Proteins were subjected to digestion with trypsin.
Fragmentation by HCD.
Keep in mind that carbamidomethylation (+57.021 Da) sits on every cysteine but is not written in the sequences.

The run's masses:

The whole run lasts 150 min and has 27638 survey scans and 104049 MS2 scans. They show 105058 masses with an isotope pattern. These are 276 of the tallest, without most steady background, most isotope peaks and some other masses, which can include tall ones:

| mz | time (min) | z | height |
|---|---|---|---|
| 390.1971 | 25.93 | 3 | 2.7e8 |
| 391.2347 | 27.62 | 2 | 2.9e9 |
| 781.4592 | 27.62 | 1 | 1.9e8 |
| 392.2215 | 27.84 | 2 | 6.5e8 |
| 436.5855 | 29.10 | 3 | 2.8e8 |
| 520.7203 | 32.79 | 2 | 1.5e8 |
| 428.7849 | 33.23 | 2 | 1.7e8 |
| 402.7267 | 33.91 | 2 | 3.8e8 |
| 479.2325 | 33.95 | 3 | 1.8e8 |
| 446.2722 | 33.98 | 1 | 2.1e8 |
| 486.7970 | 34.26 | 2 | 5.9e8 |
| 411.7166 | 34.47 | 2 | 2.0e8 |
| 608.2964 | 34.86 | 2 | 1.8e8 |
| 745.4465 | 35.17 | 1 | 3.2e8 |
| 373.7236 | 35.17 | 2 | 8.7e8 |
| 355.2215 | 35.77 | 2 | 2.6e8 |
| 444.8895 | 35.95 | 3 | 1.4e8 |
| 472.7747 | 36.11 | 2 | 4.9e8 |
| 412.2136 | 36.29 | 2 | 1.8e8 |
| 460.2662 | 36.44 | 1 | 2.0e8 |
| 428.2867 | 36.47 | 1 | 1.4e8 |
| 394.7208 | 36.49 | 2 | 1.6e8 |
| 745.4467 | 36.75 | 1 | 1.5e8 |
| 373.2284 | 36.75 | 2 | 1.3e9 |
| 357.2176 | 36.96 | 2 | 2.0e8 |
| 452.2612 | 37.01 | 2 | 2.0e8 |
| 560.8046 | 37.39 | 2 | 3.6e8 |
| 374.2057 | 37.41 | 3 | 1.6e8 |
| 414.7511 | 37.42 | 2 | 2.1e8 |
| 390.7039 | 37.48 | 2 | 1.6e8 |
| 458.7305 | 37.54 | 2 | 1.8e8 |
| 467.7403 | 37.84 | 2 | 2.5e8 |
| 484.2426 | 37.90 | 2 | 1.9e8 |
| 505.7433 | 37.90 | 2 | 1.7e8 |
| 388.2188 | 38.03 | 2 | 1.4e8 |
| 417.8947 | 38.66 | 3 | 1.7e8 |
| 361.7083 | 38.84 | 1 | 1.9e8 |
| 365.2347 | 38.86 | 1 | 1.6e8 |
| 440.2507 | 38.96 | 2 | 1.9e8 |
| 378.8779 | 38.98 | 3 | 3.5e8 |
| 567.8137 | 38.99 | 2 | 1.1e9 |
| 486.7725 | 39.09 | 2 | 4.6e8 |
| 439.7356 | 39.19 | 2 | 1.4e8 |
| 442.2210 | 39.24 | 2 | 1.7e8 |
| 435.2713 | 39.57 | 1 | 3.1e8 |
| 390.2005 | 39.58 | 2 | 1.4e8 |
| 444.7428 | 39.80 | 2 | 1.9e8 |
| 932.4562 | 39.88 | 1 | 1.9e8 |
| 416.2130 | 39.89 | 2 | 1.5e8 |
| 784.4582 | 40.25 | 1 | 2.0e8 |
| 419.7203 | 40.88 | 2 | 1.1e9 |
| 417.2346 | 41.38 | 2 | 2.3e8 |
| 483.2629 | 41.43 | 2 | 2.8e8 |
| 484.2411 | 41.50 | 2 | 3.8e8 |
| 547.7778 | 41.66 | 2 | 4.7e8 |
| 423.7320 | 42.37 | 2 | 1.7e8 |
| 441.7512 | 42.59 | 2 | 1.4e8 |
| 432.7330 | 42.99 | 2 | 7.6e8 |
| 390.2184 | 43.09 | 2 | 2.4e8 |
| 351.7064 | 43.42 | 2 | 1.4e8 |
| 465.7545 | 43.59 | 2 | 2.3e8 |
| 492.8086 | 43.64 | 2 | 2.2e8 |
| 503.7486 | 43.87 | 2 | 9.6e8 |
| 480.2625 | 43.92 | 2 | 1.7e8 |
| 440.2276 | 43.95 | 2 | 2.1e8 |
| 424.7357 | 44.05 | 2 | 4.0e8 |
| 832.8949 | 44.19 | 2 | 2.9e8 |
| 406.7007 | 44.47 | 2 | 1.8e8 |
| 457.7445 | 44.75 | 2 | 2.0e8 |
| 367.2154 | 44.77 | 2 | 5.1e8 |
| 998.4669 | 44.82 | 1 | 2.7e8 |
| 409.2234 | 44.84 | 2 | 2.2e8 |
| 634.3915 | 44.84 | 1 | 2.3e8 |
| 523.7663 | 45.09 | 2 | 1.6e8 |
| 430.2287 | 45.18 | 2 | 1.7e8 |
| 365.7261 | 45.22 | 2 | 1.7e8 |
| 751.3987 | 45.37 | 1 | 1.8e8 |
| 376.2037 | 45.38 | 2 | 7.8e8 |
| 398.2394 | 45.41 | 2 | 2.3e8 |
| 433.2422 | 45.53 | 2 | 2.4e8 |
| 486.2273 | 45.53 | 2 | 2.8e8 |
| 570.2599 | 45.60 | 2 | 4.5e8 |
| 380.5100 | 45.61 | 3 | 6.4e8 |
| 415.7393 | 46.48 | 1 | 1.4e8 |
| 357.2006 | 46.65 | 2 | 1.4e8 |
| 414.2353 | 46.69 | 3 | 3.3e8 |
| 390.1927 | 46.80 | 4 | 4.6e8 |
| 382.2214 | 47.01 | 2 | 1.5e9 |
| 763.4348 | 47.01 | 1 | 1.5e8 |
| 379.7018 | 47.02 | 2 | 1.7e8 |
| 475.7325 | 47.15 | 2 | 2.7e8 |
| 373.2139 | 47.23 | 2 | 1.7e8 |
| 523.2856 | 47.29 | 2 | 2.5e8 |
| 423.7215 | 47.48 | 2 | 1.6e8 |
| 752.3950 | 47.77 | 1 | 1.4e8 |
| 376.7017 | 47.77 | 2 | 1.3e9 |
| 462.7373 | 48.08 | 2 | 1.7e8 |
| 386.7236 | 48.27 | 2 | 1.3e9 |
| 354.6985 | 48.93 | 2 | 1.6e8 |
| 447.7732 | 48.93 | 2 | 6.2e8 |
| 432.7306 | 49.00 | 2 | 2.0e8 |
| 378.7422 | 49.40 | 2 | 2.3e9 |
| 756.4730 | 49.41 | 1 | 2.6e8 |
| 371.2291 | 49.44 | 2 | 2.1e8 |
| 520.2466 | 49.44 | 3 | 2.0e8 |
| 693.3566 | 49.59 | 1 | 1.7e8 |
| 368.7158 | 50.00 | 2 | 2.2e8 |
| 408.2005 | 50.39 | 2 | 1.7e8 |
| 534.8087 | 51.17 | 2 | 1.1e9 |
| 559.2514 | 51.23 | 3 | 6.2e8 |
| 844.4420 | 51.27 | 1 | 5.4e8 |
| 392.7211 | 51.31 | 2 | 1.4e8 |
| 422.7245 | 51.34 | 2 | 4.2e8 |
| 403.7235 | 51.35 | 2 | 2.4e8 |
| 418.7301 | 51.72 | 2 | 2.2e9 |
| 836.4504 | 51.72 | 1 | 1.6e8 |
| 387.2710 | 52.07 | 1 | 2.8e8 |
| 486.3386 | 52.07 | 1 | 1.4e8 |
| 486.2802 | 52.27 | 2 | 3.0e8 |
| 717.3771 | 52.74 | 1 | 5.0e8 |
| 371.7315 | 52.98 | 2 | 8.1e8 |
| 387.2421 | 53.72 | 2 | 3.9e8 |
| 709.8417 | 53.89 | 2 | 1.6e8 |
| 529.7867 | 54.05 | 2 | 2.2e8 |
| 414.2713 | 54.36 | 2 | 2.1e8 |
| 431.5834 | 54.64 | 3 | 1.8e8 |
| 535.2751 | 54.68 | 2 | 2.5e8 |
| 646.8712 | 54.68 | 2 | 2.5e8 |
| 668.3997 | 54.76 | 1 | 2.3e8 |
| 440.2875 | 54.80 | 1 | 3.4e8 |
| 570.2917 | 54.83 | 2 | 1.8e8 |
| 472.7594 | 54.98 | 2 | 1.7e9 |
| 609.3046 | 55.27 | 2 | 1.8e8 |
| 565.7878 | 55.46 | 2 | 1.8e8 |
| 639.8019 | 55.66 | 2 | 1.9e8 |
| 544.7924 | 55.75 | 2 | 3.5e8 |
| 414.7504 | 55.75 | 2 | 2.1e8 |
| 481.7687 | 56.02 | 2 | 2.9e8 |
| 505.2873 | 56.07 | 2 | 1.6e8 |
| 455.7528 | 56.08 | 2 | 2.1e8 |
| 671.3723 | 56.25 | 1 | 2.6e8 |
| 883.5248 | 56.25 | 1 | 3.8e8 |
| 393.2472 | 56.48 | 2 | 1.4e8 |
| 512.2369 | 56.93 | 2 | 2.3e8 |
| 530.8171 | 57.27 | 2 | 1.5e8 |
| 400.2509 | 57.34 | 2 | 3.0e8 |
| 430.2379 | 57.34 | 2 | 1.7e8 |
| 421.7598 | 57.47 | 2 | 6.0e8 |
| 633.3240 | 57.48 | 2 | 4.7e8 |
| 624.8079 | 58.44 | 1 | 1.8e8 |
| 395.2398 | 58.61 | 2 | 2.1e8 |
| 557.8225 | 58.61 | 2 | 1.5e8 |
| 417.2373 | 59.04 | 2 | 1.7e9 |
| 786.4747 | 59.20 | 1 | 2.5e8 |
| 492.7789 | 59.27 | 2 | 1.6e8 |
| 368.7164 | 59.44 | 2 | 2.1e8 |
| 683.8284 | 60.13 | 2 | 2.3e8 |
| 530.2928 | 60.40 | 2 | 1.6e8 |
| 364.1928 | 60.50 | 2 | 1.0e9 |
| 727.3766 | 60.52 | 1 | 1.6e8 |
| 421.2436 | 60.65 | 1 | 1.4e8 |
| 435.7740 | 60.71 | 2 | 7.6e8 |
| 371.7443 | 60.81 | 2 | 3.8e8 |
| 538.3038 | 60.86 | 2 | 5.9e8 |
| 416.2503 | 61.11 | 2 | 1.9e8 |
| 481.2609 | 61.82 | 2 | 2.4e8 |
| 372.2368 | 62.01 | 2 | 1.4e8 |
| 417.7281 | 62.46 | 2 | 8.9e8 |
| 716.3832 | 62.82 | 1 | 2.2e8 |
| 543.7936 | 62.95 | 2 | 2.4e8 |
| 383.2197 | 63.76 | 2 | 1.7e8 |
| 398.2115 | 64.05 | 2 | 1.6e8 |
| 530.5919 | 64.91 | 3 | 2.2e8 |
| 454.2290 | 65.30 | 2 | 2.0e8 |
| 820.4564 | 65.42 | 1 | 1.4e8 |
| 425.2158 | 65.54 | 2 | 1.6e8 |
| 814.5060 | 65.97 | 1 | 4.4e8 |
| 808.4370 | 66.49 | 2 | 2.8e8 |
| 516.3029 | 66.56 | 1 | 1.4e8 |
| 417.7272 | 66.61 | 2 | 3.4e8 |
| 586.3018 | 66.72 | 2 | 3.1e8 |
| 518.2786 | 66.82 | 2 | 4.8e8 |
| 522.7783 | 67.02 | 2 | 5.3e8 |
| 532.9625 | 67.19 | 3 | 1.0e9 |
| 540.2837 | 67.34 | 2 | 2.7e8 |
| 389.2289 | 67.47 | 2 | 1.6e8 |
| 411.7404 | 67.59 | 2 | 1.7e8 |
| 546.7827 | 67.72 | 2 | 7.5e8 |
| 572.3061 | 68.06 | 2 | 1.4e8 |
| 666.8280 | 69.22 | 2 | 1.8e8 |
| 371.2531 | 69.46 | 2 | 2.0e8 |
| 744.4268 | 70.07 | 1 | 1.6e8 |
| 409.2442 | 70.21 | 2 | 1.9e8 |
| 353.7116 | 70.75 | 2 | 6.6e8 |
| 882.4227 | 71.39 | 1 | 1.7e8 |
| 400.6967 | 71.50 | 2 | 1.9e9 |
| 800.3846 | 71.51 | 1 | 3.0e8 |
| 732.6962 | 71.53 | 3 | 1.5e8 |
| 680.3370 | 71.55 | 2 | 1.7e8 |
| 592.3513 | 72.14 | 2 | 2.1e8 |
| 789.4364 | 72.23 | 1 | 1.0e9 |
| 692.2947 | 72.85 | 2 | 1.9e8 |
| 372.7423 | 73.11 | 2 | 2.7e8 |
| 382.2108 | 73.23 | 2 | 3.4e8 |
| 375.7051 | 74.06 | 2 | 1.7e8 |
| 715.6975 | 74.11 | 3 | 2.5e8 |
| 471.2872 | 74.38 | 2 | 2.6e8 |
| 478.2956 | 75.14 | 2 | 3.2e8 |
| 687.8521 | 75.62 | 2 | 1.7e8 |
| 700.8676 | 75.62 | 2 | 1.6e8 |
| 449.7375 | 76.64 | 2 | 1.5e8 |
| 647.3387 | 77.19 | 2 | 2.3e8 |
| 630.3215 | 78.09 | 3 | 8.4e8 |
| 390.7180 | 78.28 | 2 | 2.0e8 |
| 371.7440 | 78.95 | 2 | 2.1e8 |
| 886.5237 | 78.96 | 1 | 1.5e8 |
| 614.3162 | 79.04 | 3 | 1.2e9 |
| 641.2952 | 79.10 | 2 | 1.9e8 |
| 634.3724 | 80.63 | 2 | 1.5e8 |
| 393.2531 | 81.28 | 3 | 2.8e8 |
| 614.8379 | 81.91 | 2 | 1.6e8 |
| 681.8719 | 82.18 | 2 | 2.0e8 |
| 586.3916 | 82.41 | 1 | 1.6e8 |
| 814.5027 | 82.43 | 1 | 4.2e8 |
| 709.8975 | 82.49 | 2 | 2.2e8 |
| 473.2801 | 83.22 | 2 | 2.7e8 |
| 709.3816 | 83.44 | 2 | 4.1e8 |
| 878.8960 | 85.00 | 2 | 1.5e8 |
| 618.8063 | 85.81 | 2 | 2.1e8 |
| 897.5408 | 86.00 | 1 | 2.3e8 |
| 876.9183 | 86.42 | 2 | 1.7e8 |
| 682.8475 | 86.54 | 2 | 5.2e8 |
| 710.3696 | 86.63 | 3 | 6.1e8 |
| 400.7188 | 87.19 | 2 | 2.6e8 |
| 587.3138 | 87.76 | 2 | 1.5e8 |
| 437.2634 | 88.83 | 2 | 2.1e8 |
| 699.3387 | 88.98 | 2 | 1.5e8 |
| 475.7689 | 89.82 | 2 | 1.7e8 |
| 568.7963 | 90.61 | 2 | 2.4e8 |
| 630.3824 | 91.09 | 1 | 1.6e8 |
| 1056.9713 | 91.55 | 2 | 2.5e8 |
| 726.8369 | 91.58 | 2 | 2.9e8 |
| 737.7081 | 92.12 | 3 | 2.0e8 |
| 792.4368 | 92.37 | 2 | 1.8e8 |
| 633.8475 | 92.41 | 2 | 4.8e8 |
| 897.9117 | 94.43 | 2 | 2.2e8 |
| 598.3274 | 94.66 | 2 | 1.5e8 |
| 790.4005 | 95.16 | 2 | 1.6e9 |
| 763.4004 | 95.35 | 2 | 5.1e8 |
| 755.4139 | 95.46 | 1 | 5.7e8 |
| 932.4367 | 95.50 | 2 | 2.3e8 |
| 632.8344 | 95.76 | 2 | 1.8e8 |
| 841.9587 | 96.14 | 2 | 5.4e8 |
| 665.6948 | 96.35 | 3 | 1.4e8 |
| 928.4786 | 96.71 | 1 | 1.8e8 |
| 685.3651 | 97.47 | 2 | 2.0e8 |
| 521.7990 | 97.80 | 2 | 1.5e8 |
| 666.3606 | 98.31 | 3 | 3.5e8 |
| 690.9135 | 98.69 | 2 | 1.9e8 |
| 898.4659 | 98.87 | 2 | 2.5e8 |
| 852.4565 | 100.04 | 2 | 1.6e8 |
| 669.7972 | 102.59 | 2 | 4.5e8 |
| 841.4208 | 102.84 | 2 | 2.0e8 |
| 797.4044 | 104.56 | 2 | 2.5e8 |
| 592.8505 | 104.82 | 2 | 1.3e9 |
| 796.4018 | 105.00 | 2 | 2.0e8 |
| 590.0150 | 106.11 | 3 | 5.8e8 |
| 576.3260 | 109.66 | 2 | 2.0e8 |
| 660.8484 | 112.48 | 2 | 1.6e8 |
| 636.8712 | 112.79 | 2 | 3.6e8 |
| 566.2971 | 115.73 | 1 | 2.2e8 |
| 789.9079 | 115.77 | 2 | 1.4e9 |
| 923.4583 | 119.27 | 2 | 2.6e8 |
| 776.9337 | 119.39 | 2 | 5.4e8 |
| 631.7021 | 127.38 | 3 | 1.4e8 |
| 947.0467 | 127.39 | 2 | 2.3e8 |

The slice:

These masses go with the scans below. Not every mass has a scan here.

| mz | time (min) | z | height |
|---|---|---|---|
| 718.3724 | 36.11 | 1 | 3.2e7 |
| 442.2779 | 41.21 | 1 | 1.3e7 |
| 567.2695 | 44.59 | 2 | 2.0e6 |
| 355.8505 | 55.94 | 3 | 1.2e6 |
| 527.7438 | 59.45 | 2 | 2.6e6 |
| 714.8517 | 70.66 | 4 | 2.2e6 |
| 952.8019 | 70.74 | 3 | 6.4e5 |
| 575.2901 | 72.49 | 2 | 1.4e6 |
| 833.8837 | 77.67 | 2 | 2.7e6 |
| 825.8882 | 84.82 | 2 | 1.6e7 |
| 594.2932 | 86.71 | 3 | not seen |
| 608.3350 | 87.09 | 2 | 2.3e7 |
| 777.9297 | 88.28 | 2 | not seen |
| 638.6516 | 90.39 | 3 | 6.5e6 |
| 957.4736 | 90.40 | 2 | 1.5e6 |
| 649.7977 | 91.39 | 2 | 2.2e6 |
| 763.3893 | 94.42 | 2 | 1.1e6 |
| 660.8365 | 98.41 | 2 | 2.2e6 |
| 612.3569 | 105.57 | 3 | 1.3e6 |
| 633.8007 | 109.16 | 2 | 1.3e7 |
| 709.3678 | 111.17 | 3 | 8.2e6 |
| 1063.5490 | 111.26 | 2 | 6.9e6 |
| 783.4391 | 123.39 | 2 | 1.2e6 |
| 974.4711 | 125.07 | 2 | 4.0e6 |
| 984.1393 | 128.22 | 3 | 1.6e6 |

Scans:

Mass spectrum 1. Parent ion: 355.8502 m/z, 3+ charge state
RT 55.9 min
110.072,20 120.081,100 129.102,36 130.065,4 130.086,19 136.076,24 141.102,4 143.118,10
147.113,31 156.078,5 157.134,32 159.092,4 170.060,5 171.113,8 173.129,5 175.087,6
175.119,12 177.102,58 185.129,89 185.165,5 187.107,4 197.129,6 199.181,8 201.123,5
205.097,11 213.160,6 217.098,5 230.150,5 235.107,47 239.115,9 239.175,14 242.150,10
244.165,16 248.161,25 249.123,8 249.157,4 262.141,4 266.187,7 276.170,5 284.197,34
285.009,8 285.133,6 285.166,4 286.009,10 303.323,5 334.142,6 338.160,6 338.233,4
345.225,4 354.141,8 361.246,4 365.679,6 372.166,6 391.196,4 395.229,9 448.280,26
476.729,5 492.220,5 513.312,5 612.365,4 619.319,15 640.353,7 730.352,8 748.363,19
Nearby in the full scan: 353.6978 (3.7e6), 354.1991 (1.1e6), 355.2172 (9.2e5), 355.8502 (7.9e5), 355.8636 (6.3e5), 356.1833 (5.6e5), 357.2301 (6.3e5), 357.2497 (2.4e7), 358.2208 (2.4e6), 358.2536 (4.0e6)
Leading candidate: LGFESHFTK
How sure: 0.99
Peaks accounted for: 110.072 H immonium, 120.081 F immonium, 129.102 y1-H2O+, 130.086 y1-NH3+, 143.118 a2+, 147.113 y1+, 171.113 b2+, 230.150 y2-H2O+, 248.161 y2+, 334.142 int(GFE), 354.141 int(ESH), 365.679 y6-H2O++, 372.166 int(SHF), 395.229 y3+, 476.729 y8++, 619.319 y5+, 730.352 y6-H2O+, 748.363 y6+

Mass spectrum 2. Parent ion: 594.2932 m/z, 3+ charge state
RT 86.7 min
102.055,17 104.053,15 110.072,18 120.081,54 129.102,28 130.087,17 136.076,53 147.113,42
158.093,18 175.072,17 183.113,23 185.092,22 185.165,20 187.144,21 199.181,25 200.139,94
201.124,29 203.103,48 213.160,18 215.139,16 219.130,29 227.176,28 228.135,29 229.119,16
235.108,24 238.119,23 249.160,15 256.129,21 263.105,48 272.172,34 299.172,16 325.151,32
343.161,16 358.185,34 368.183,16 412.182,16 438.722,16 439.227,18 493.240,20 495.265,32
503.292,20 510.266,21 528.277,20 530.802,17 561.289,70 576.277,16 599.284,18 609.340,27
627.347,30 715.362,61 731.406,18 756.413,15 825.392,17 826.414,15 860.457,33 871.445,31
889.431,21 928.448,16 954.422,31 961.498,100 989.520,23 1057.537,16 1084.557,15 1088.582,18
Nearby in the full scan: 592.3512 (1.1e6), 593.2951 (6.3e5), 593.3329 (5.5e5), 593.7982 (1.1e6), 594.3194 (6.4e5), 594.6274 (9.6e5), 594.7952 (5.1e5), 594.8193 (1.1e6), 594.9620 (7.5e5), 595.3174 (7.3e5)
Leading candidate: unassigned

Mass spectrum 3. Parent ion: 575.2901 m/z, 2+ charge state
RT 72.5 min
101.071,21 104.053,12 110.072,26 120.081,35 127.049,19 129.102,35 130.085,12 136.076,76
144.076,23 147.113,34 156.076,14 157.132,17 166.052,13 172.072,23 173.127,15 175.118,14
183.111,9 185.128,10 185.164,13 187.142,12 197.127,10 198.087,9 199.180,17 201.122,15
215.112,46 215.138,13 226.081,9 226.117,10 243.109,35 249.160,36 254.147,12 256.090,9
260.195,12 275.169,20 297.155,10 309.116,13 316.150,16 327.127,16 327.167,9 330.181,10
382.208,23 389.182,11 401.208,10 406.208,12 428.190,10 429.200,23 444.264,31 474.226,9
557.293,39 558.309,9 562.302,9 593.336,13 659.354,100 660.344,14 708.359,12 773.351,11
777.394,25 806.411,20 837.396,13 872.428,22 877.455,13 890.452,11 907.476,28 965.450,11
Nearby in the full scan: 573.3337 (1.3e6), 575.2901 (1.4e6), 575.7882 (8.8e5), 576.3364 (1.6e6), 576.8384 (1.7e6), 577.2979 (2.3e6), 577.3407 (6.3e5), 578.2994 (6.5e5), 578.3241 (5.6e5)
Leading candidate: (+43.01)-QATFPGVQMK
How sure: 0.85
Alternatives: something else (confidence 0.15)
Peaks accounted for: 101.071 Q immonium, 104.053 M immonium, 120.081 F immonium, 129.102 y1-H2O+, 130.085 y1-NH3+, 144.076 a1+, 147.113 y1+, 172.072 b1+, 215.112 a2+, 226.081 b2-NH3+, 243.109 b2+, 327.127 b3-NH3+, 330.181 y6++, 382.208 int(PGVQ), 389.182 y3-NH3+, 406.208 y3+, 562.302 y5+, 659.354 y6+, 872.428 b8+, 890.452 y8-NH3+, 907.476 y8+

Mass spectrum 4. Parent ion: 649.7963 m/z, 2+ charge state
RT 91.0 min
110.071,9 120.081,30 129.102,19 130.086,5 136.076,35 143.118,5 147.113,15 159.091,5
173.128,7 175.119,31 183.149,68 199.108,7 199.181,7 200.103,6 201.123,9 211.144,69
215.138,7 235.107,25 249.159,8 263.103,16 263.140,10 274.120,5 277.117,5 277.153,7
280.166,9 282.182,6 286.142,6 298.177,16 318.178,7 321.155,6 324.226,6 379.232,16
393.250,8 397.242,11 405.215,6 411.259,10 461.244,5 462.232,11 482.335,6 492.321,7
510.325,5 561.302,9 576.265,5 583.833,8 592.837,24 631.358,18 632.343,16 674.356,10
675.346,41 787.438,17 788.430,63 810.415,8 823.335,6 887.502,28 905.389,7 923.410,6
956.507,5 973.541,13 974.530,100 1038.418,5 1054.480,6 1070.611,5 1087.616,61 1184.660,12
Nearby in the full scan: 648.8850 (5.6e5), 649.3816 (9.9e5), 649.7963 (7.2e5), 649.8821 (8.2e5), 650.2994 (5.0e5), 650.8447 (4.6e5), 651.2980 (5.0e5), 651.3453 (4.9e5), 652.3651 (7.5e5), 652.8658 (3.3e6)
Leading candidate: DFICNW(+31.99)LGNK
How sure: 0.40
Alternatives: something else (confidence 0.60)
Peaks accounted for: 120.081 F immonium, 129.102 y1-H2O+, 130.086 y1-NH3+, 147.113 y1+, 159.091 W immonium, 235.107 a2+, 263.103 b2+, 318.178 y3+, 923.410 y7+

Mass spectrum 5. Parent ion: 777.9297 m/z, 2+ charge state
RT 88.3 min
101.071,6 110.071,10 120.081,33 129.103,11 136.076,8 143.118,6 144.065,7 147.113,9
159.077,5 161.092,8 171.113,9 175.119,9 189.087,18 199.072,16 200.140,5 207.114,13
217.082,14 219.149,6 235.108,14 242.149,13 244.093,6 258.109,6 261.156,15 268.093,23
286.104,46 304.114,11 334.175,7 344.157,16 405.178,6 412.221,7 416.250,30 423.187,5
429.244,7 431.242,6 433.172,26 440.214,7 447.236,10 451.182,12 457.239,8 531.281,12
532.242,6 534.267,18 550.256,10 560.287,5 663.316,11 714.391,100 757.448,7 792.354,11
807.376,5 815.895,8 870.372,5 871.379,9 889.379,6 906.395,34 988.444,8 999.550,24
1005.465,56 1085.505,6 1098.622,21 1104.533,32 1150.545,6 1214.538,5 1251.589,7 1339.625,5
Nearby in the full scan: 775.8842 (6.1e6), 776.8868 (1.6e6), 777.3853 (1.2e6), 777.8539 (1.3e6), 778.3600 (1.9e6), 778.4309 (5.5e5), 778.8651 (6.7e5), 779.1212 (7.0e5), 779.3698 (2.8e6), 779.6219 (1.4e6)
Leading candidate: TGANIVGNALIDPTAK
How sure: 0.99
Peaks accounted for: 129.103 y1-H2O+, 147.113 y1+, 159.077 b2+, 200.140 y2-H2O+, 344.157 b4+, 416.250 y4+, 429.244 a5+, 440.214 b5-NH3+, 457.239 b5+, 531.281 y5+, 757.448 y7+, 999.550 y10+, 1098.622 y11+

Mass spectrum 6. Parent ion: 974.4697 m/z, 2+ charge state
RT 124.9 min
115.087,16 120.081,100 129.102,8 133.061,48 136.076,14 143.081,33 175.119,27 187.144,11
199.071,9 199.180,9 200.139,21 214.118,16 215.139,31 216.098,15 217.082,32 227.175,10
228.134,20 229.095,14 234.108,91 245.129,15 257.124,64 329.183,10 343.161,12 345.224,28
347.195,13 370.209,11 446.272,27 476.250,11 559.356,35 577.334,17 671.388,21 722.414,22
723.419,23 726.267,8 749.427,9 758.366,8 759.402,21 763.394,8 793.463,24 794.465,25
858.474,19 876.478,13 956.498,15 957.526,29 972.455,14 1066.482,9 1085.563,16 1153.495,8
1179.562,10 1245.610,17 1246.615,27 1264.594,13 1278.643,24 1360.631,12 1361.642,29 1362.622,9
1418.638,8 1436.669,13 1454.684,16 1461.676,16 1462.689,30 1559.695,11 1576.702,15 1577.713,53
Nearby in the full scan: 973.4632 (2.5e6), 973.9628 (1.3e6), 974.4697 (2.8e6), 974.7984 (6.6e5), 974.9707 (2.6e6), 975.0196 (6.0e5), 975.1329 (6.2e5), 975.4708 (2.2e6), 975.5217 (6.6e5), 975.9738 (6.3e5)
Leading candidate: LLGTTAGYVGYDEGGFLTN
How sure: 0.90
Peaks accounted for: 120.081 F immonium, 133.061 y1+, 136.076 Y immonium, 199.180 a2+, 216.098 y2-H2O+, 217.082 y2-NH3+, 227.175 b2+, 234.108 y2+, 329.183 y3-H2O+, 347.195 y3+, 476.250 y4-H2O+, 759.402 b8-H2O+, 858.474 b9-H2O+, 876.478 b9+, 1436.669 b15-H2O+, 1454.684 b15+

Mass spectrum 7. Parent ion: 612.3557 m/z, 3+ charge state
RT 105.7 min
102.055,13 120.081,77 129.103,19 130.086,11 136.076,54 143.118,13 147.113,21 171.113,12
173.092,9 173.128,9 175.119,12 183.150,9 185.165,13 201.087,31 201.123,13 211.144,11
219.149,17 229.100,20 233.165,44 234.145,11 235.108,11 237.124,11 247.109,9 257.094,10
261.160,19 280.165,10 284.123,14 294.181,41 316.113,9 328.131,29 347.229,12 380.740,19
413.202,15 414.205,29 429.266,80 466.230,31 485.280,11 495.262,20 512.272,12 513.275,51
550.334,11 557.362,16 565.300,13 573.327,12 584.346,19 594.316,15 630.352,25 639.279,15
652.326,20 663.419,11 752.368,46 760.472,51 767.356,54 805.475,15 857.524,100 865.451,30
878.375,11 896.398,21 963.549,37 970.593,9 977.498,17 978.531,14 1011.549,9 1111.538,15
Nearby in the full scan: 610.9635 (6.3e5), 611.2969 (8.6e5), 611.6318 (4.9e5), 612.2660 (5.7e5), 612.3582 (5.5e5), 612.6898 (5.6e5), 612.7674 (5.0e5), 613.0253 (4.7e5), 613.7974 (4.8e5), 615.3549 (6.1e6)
Leading candidate: ATHNSQLLLPPLVLYR
How sure: 0.99
Peaks accounted for: 136.076 Y immonium, 173.092 b2+, 175.119 y1+, 247.109 b5-H2O++, 380.740 y6++, 429.266 y7++, 550.334 y4+, 639.279 b6+, 663.419 y5+, 752.368 b7+, 760.472 y6+, 857.524 y7+, 865.451 b8+, 978.531 b9+

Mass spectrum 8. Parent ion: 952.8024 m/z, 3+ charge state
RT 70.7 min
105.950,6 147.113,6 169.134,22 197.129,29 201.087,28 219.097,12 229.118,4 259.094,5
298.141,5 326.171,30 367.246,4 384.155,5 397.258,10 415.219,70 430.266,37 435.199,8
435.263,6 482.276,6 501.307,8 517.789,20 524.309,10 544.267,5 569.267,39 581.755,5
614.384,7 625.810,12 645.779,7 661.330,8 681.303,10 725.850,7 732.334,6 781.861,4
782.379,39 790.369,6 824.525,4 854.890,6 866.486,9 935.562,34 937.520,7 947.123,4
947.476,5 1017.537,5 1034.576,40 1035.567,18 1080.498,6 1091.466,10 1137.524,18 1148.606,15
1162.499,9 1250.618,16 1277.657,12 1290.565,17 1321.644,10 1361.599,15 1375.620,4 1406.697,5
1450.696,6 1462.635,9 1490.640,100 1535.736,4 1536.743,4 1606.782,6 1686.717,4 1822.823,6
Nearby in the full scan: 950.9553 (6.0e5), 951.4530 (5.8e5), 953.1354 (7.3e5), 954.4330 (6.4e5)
Leading candidate: RPIDQGDPSNGLAEEENPANNQLHLK
How sure: 0.99
Peaks accounted for: 147.113 y1+, 326.171 int(PID), 367.246 b3+, 397.258 y3+, 482.276 b4+, 517.789 y9++, 569.267 b11++, 625.810 b12++, 661.330 b13++, 725.850 b14++, 781.861 b15-NH3++, 782.379 b7+, 790.369 b15++, 854.890 b16++, 866.486 y7+, 937.520 y8+, 947.123 parent-NH3+++, 1017.537 y9-NH3+, 1034.576 y9+, 1080.498 b10+, 1137.524 b11+, 1148.606 y10+, 1250.618 b12+, 1277.657 y11+, 1321.644 b13+, 1406.697 y12+, 1450.696 b14+, 1535.736 y13+, 1536.743 y13+ M+1, 1606.782 y14+, 1822.823 b17+

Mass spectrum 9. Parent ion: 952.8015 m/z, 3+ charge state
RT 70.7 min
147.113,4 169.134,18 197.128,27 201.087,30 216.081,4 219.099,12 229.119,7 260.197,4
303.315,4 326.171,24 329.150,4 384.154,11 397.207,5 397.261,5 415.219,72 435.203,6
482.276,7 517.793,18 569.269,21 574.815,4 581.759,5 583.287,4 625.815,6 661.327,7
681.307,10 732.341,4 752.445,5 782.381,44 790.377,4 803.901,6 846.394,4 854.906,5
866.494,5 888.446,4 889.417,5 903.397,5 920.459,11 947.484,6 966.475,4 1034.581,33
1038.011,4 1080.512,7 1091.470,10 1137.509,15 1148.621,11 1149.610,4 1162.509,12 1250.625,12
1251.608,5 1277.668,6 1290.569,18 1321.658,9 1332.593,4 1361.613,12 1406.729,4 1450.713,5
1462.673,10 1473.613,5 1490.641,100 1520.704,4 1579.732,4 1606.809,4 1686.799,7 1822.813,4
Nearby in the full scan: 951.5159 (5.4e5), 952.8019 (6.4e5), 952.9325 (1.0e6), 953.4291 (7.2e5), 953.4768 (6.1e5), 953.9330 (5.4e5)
Same precursor as scan 8 and at about the same time. The peaks in common include that scan's y1+, y3+, y7+, y9+, y9++, y10+, y11+ and y14+.
Leading candidate: RPIDQGDPSNGLAEEENPANNQLHLK
How sure: 0.99
Peaks accounted for: 147.113 y1+, 260.197 y2+, 326.171 int(PID), 397.261 y3+, 482.276 b4+, 517.793 y9++, 569.269 b11++, 574.815 y10++, 625.815 b12++, 661.327 b13++, 752.445 y6+, 782.381 b7+, 790.377 b15++, 803.901 y14++, 846.394 b16-NH3++, 854.906 b16++, 866.494 y7+, 903.397 b17-NH3++, 966.475 b9+, 1034.581 y9+, 1038.011 y19++, 1080.512 b10+, 1137.509 b11+, 1148.621 y10+, 1250.625 b12+, 1277.668 y11+, 1290.569 b24-NH3++, 1321.658 b13+, 1406.729 y12+, 1450.713 b14+, 1579.732 b15+, 1606.809 y14+, 1822.813 b17+

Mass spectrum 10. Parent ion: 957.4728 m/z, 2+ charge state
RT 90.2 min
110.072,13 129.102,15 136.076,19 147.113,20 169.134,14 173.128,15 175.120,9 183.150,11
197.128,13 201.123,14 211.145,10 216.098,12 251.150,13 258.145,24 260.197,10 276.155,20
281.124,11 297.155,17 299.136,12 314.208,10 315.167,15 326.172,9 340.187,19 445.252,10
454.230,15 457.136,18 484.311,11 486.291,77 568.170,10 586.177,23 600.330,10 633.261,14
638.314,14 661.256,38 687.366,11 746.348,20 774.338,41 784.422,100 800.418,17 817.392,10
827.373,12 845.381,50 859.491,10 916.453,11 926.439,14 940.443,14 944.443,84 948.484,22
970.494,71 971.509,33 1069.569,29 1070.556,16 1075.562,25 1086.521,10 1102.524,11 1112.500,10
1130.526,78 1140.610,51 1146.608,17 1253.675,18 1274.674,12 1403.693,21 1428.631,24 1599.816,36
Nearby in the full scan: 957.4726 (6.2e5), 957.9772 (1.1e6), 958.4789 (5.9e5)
Leading candidate: YSTGDHLAVWPSNPLEK
How sure: 0.99
Peaks accounted for: 110.072 H immonium, 129.102 y1-H2O+, 136.076 Y immonium, 147.113 y1+, 183.150 int(PL-CO), 211.145 int(PL), 251.150 int(HL), 258.145 y2-H2O+, 276.155 y2+, 281.124 int(PSN-H2O), 299.136 int(PSN), 340.187 int(PLE), 454.230 int(NPLE), 486.291 y4+, 600.330 y5+, 633.261 a6+, 638.314 int(PSNPLE), 661.256 b6+, 687.366 y6+, 746.348 a7+, 774.338 b7+, 784.422 y7+, 827.373 b8-H2O+, 845.381 b8+, 916.453 a9+, 926.439 b9-H2O+, 944.443 b9+, 970.494 y8+, 1069.569 y9+, 1102.524 a10+, 1112.500 b10-H2O+, 1130.526 b10+, 1140.610 y10+, 1253.675 y11+, 1428.631 b13+

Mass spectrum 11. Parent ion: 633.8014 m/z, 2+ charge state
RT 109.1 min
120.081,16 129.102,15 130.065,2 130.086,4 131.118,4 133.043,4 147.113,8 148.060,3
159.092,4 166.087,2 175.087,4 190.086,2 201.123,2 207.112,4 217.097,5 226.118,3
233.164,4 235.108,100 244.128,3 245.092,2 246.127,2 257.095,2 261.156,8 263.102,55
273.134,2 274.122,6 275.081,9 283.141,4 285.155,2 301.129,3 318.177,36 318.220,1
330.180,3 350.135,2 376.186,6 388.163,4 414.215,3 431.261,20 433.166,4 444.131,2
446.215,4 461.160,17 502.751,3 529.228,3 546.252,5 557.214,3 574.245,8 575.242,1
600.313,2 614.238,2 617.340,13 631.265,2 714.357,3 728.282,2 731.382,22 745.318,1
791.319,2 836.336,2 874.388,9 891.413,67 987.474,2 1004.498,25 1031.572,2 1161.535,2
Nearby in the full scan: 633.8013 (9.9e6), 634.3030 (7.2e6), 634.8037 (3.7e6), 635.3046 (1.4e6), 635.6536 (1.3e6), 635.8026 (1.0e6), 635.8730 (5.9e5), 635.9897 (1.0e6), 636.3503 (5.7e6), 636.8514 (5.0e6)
Leading candidate: DFICNWLGNK
How sure: 0.99
Peaks accounted for: 120.081 F immonium, 129.102 y1-H2O+, 130.086 y1-NH3+, 133.043 C(cam) immonium, 147.113 y1+, 159.092 W immonium, 235.108 a2+, 244.128 y2-NH3+, 245.092 b2-H2O+, 246.127 int(IC-CO), 261.156 y2+, 263.102 b2+, 273.134 int(NW-CO), 274.122 int(IC), 275.081 int(CN), 285.155 int(LGN), 301.129 int(NW), 318.177 y3+, 376.186 b3+, 388.163 int(ICN), 414.215 int(NWL), 431.261 y4+, 446.215 y7++, 461.160 int(CNW), 502.751 y8++, 574.245 int(ICNW), 600.313 y5-NH3+, 617.340 y5+, 714.357 y6-NH3+, 731.382 y6+, 836.336 b6+, 874.388 y7-NH3+, 891.413 y7+, 987.474 y8-NH3+, 1004.498 y8+

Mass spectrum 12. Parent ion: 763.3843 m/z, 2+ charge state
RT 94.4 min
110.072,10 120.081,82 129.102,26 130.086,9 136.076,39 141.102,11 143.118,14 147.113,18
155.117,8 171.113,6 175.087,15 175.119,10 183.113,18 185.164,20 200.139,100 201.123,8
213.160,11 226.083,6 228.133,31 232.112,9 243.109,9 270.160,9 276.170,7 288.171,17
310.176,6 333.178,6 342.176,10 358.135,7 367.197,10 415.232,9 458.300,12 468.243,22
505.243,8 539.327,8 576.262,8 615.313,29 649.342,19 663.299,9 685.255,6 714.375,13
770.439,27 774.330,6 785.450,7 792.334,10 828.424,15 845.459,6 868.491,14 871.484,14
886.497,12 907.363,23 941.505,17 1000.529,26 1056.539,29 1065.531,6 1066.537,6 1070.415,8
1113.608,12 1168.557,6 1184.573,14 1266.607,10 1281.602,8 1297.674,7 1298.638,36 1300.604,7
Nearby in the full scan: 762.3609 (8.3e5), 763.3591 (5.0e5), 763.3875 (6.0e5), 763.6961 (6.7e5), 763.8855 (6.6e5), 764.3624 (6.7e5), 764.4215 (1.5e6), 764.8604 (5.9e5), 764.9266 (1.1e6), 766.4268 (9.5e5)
Leading candidate: NINQDLNVFTGYK
How sure: 0.99
Peaks accounted for: 120.081 F immonium, 129.102 y1-H2O+, 130.086 y1-NH3+, 136.076 Y immonium, 147.113 y1+, 200.139 a2+, 228.133 b2+, 243.109 int(NQ), 310.176 y2+, 342.176 b3+, 358.135 int(NQD), 367.197 y3+, 468.243 y4+, 615.313 y5+, 714.375 y6+, 828.424 y7+, 941.505 y8+, 1056.539 y9+, 1281.602 y11-NH3+, 1298.638 y11+

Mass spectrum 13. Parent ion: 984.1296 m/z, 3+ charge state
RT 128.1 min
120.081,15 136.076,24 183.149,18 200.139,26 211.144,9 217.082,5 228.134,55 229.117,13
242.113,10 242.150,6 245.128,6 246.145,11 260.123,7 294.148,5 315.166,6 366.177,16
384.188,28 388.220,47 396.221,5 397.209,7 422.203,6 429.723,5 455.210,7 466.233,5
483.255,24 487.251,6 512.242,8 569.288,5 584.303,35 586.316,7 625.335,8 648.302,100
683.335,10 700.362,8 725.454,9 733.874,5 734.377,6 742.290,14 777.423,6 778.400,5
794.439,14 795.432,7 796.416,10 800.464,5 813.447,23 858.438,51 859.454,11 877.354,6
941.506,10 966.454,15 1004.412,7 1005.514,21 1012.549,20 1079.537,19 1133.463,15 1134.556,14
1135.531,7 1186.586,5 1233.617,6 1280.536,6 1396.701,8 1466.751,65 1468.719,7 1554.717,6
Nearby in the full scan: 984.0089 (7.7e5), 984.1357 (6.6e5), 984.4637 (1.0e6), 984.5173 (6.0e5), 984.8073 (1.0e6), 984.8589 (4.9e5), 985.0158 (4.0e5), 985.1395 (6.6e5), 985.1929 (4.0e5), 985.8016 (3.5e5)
Leading candidate: STAINVNLPIGEDDDYVEFPIPEQM(+15.99)K
How sure: 0.90
Peaks accounted for: 120.081 F immonium, 136.076 Y immonium, 242.113 b3-H2O+, 260.123 b3+, 294.148 y2+, 397.209 int(PIGE), 422.203 y3+, 429.723 y7++, 487.251 b5+, 569.288 b6-NH3+, 584.303 y5-CH4SO+, 586.316 b6+, 648.302 y5+, 683.335 b7-NH3+, 700.362 b7+, 794.439 y7-CH4SO+, 795.432 b8-H2O+, 796.416 b8-NH3+, 813.447 b8+, 858.438 y7+, 941.506 y8-CH4SO+, 1005.514 y8+, 1134.556 y9+, 1233.617 y10+, 1554.717 b15+

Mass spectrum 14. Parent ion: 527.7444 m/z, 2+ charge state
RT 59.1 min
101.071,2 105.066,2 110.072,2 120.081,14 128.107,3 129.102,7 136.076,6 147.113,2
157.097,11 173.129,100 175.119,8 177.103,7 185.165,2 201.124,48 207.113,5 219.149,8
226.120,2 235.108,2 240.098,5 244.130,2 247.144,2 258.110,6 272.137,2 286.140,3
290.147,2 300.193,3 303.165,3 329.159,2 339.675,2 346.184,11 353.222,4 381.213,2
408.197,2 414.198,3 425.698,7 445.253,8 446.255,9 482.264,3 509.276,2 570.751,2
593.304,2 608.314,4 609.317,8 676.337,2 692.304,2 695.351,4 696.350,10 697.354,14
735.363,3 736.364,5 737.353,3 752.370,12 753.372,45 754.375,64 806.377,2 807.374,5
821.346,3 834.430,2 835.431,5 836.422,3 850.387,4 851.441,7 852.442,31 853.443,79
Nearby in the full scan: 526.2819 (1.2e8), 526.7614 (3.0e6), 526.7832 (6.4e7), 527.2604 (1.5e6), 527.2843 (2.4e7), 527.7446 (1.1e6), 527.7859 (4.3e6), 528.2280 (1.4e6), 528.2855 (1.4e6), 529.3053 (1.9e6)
Leading candidate: none found

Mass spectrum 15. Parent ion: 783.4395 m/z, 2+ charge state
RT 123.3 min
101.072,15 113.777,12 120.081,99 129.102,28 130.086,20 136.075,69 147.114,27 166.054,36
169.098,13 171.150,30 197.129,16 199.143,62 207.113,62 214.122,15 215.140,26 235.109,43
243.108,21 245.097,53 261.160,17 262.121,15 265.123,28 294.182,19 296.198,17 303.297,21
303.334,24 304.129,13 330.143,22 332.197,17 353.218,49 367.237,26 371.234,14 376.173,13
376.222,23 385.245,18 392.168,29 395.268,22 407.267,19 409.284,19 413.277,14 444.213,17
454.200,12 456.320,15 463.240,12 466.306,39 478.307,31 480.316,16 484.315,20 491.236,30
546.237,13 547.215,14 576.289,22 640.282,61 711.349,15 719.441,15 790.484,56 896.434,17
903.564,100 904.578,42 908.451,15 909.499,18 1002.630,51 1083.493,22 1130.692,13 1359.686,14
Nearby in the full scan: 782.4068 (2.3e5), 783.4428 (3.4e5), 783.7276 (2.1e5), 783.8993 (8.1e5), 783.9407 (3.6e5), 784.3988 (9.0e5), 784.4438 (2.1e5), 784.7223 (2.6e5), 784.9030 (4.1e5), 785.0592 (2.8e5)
Leading candidate: SFSNQVLAQIALFK
How sure: 0.99
Peaks accounted for: 101.072 Q immonium, 120.081 F immonium, 129.102 y1-H2O+, 130.086 y1-NH3+, 147.114 y1+, 207.113 a2+, 235.109 b2+, 294.182 y2+, 304.129 b3-H2O+, 330.143 int(SNQ), 332.197 int(ALF), 407.267 y3+, 478.307 y4+, 546.237 b5-H2O+, 547.215 b5-NH3+, 719.441 y6+, 790.484 y7+, 903.564 y8+, 1002.630 y9+, 1130.692 y10+

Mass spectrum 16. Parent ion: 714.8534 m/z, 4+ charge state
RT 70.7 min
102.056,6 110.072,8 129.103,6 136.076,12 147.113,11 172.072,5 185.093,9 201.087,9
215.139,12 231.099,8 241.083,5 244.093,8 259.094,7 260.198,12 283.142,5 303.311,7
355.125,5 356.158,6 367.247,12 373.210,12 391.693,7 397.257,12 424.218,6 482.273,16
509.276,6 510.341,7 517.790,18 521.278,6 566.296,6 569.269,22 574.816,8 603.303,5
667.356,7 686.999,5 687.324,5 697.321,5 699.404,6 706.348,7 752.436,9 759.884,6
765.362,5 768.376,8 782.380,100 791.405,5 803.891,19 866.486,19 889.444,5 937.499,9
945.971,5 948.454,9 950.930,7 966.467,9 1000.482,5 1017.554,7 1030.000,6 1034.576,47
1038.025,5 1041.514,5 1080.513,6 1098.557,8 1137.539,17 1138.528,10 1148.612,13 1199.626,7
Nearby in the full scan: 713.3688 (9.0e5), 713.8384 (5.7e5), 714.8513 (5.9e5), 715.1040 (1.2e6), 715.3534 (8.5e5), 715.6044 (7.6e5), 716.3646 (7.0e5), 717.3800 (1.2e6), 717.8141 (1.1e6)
Same neutral mass as scan 8, in a different charge state and at about the same time. Recurring here: scan 8's b11+, b11++, y1+, y3+, y7+, y9+, y9++ and y10+.
Leading candidate: RPIDQGDPSNGLAEEENPANNQLHLK
How sure: 0.99
Peaks accounted for: 102.056 E immonium, 110.072 H immonium, 129.103 y1-H2O+, 147.113 y1+, 172.072 int(NG), 185.093 int(PS), 201.087 int(AE), 231.099 int(EE-CO), 241.083 int(EE-H2O), 244.093 int(DQ), 259.094 int(EE), 260.198 y2+, 283.142 int(NPA), 356.158 int(PSNG), 367.247 b3+, 391.693 b7++, 397.257 y3+, 482.273 b4+, 509.276 y9-NH3++, 510.341 y4+, 517.790 y9++, 566.296 y10-NH3++, 569.269 b11++, 574.816 y10++, 667.356 b6+, 752.436 y6+, 765.362 b7-NH3+, 768.376 y13++, 782.380 b7+, 803.891 y14++, 866.486 y7+, 945.971 y17++, 948.454 b9-H2O+, 966.467 b9+, 1017.554 y9-NH3+, 1034.576 y9+, 1038.025 y19++, 1080.513 b10+, 1137.539 b11+, 1148.612 y10+

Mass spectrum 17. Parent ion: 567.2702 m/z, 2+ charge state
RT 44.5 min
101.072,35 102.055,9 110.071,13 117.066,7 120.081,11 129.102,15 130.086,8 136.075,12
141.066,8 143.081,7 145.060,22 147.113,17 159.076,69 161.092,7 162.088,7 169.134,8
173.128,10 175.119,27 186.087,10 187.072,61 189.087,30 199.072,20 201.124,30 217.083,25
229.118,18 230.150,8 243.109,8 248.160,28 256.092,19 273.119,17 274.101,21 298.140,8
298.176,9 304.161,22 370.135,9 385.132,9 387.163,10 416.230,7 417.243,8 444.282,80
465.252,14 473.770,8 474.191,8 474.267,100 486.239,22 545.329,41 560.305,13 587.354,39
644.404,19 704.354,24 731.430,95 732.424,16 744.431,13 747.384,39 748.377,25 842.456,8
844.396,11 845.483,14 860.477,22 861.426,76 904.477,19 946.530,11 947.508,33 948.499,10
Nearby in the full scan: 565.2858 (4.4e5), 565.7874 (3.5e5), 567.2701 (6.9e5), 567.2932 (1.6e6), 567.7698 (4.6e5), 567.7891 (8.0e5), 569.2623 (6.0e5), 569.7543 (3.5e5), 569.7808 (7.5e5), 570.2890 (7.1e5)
Leading candidate: SGQNCIGIER
How sure: 0.99
Peaks accounted for: 101.072 Q immonium, 102.055 E immonium, 117.066 a2+, 145.060 b2+, 175.119 y1+, 256.092 b3-NH3+, 273.119 b3+, 304.161 y2+, 370.135 b4-NH3+, 387.163 b4+, 417.243 y3+, 474.267 y4+, 486.239 y8-H2O++, 587.354 y5+, 747.384 y6+, 844.396 y7-NH3+, 861.426 y7+

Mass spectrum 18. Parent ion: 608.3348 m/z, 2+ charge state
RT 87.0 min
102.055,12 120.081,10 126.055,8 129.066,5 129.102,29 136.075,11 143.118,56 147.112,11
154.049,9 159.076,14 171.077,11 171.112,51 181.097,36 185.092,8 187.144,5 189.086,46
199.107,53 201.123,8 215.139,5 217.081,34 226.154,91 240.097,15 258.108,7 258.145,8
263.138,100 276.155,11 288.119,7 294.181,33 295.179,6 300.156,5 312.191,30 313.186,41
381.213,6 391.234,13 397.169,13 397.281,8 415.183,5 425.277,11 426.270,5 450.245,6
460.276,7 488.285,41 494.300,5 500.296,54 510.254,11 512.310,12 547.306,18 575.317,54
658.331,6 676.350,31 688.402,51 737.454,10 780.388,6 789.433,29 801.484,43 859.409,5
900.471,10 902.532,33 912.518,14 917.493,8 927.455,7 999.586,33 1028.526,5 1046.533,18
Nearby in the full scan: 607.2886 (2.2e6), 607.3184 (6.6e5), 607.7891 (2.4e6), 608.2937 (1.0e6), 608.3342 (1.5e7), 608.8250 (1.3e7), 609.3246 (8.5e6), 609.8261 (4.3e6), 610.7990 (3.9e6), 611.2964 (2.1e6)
Leading candidate: SEPTIISPKPF
How sure: 0.99
Peaks accounted for: 102.055 E immonium, 120.081 F immonium, 171.112 int(PT-CO), 181.097 int(PT-H2O), 185.092 int(SP), 187.144 int(TI-CO), 189.086 a2+, 199.107 int(PT), 201.123 int(IS), 215.139 int(TI), 217.081 b2+, 226.154 int(PK), 263.138 y2+, 294.181 int(PTI-H2O), 312.191 int(PTI), 313.186 int(SPK), 391.234 y3+, 397.169 b4-H2O+, 415.183 b4+, 425.277 int(PTII), 426.270 int(ISPK), 488.285 y4+, 500.296 y9++, 510.254 b5-H2O+, 512.310 int(PTIIS), 575.317 y5+, 688.402 y6+, 801.484 y7+, 902.532 y8+, 999.586 y9+

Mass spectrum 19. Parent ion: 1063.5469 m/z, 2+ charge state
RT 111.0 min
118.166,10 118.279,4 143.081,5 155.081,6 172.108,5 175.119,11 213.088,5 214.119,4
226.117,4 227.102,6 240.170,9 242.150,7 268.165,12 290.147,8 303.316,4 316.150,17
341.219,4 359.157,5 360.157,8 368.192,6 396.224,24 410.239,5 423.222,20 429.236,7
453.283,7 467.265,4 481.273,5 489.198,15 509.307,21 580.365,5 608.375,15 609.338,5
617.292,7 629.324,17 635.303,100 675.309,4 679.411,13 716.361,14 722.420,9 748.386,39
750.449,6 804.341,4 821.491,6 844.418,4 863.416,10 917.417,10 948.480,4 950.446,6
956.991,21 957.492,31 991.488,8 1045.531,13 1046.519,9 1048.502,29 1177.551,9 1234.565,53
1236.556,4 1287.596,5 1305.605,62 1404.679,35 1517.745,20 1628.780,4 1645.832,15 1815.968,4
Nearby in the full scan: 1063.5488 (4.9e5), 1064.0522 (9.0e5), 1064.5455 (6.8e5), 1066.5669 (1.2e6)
Leading candidate: AAAPGIQLVAGEGFQSPLEDR
How sure: 0.99
Peaks accounted for: 143.081 b2+, 155.081 int(PG), 175.119 y1+, 214.119 b3+, 226.117 int(APG), 242.150 int(IQ), 268.165 int(PGI), 290.147 y2+, 341.219 int(QLV), 368.192 b5+, 396.224 int(PGIQ), 453.283 a6+, 481.273 b6+, 509.307 int(PGIQL), 608.375 int(PGIQLV), 609.338 b7+, 629.324 y5+, 716.361 y6+, 722.420 b8+, 821.491 b9+, 844.418 y7+, 948.480 y18-NH3++, 956.991 y18++, 957.492 y18++ M+1, 991.488 y8+, 1048.502 y9+, 1177.551 y10+, 1234.565 y11+, 1287.596 y12-H2O+, 1305.605 y12+, 1404.679 y13+, 1517.745 y14+, 1628.780 y15-NH3+, 1645.832 y15+

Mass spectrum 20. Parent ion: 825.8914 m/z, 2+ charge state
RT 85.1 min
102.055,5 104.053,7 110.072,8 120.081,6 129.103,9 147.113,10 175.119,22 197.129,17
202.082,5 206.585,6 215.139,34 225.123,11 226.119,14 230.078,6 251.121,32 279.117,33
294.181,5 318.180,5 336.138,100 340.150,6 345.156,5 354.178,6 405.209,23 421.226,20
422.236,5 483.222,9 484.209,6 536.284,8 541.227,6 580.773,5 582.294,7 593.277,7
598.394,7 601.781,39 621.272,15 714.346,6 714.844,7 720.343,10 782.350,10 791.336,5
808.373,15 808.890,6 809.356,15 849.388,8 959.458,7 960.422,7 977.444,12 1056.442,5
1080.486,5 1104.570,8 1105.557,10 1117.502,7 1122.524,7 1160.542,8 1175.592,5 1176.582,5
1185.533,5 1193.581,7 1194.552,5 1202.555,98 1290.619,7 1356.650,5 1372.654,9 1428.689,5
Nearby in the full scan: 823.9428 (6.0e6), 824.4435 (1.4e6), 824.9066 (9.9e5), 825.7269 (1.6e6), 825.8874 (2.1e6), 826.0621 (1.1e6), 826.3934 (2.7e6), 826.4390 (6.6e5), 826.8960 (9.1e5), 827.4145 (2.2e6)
Leading candidate: MFGLPQQEVSEEEK
How sure: 0.99
Peaks accounted for: 102.055 E immonium, 104.053 M immonium, 120.081 F immonium, 129.103 y1-H2O+, 147.113 y1+, 226.119 int(PQ), 251.121 a2+, 279.117 b2+, 318.180 int(FGL), 336.138 b3+, 354.178 int(PQQ), 483.222 int(PQQE), 601.781 y10++, 621.272 y5+, 720.343 y6+, 849.388 y7+, 960.422 y8-NH3+, 977.444 y8+, 1185.533 y10-NH3+, 1202.555 y10+, 1372.654 y12+

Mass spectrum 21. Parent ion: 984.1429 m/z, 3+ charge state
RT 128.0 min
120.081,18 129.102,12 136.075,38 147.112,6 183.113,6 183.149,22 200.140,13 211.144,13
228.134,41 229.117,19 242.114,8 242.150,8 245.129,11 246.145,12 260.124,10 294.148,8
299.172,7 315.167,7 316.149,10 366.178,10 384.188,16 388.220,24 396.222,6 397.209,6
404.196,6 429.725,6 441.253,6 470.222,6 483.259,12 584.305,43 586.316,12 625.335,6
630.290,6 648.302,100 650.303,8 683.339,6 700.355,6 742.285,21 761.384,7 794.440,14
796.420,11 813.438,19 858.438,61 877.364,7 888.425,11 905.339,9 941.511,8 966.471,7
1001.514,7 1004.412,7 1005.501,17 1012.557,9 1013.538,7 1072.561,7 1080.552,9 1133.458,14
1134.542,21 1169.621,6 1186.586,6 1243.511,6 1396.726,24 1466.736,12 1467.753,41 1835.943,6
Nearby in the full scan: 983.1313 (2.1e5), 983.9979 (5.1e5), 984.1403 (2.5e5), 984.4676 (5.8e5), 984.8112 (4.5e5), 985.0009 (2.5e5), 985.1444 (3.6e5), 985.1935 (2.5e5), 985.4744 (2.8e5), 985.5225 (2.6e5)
Same precursor as scan 13 and at about the same time. The peaks in common include scan 13's b7+, b8+, y2+, y5+, y7+, y7++, y8+ and y9+.
Leading candidate: STAINVNLPIGEDDDYVEFPIPEQM(+15.99)K
How sure: 0.90
Peaks accounted for: 120.081 F immonium, 129.102 y1-H2O+, 136.075 Y immonium, 147.112 y1+, 242.114 b3-H2O+, 260.124 b3+, 294.148 y2+, 299.172 int(AIN), 397.209 int(PIGE), 404.196 y3-H2O+, 429.725 y7++, 470.222 b5-NH3+, 584.305 y5-CH4SO+, 586.316 b6+, 630.290 y5-H2O+, 648.302 y5+, 683.339 b7-NH3+, 700.355 b7+, 761.384 y6+, 794.440 y7-CH4SO+, 796.420 b8-NH3+, 813.438 b8+, 858.438 y7+, 941.511 y8-CH4SO+, 1005.501 y8+, 1134.542 y9+, 1169.621 y10-CH4SO+

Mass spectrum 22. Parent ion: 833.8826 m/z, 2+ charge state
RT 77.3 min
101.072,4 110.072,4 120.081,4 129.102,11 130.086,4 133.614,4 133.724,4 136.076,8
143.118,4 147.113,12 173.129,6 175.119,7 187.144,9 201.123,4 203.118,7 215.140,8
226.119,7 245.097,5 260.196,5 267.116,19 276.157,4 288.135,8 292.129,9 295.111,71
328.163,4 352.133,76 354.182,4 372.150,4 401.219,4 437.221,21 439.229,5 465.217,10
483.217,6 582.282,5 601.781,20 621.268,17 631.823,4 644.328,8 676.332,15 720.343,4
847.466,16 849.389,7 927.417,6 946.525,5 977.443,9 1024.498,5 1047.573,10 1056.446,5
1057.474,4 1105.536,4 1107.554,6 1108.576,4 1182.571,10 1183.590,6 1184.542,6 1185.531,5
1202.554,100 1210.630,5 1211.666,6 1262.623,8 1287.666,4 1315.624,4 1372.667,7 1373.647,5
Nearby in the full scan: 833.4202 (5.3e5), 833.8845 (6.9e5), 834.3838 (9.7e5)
Against scan 20, the neutral mass is about 15.98 Da heavier. Shared peaks include that scan's y1+, y5+, y6+, y7+, y8+, y10+, y10++ and y12+.
Leading candidate: M(+15.99)FGLPQQEVSEEEK
How sure: 0.99
Peaks accounted for: 101.072 Q immonium, 120.081 F immonium, 129.102 y1-H2O+, 130.086 y1-NH3+, 147.113 y1+, 226.119 int(PQ), 267.116 a2+, 276.157 y2+, 288.135 b3-CH4SO+, 295.111 b2+, 352.133 b3+, 401.219 b4-CH4SO+, 437.221 a4+, 465.217 b4+, 483.217 int(PQQE), 601.781 y10++, 621.268 y5+, 720.343 y6+, 849.389 y7+, 977.443 y8+, 1184.542 y10-H2O+, 1185.531 y10-NH3+, 1202.554 y10+, 1372.667 y12+

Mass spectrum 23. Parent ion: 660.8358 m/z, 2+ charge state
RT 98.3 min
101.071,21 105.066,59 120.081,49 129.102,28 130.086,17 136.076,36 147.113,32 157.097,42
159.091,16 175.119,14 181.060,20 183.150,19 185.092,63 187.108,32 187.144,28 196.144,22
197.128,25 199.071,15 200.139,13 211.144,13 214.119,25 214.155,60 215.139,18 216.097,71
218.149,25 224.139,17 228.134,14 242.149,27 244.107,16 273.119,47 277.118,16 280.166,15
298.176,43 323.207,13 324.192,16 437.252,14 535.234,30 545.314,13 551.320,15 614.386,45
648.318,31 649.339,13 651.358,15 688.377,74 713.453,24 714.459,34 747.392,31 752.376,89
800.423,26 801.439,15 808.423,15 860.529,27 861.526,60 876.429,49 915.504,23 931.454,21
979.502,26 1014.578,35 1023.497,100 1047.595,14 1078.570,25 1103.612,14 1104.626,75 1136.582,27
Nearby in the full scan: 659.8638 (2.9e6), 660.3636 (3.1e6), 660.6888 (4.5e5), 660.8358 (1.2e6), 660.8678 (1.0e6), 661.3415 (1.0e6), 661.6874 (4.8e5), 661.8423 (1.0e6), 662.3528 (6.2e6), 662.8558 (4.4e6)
Leading candidate: SPIFEVLSDDAK
How sure: 0.99
Peaks accounted for: 120.081 F immonium, 129.102 y1-H2O+, 130.086 y1-NH3+, 147.113 y1+, 157.097 a2+, 185.092 b2+, 200.139 y2-H2O+, 218.149 y2+, 280.166 b3-H2O+, 298.176 b3+, 535.234 y5+, 648.318 y6+, 747.392 y7+, 876.429 y8+, 1023.497 y9+, 1136.582 y10+

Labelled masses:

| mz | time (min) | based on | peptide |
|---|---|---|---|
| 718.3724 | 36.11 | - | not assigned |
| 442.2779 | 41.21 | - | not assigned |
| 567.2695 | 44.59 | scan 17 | SGQNCIGIER |
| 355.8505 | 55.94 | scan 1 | LGFESHFTK |
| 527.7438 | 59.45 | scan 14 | not assigned |
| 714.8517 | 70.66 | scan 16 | RPIDQGDPSNGLAEEENPANNQLHLK |
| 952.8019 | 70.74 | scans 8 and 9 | RPIDQGDPSNGLAEEENPANNQLHLK |
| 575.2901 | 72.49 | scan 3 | (+43.01)-QATFPGVQMK |
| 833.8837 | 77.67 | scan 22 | M(+15.99)FGLPQQEVSEEEK |
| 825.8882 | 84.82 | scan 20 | MFGLPQQEVSEEEK |
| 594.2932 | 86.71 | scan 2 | not assigned |
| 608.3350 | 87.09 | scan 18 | SEPTIISPKPF |
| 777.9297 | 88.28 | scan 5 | TGANIVGNALIDPTAK |
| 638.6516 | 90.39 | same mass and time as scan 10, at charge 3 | YSTGDHLAVWPSNPLEK |
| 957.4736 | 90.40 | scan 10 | YSTGDHLAVWPSNPLEK |
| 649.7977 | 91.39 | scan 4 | DFICNW(+31.99)LGNK (only a guess) |
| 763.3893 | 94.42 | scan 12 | NINQDLNVFTGYK |
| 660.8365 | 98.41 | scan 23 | SPIFEVLSDDAK |
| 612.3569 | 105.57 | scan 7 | ATHNSQLLLPPLVLYR |
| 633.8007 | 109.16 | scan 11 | DFICNWLGNK |
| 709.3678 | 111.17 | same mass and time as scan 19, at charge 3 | AAAPGIQLVAGEGFQSPLEDR |
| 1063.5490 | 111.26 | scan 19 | AAAPGIQLVAGEGFQSPLEDR |
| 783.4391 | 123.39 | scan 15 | SFSNQVLAQIALFK |
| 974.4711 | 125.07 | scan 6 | LLGTTAGYVGYDEGGFLTN |
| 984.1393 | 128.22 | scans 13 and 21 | STAINVNLPIGEDDDYVEFPIPEQM(+15.99)K |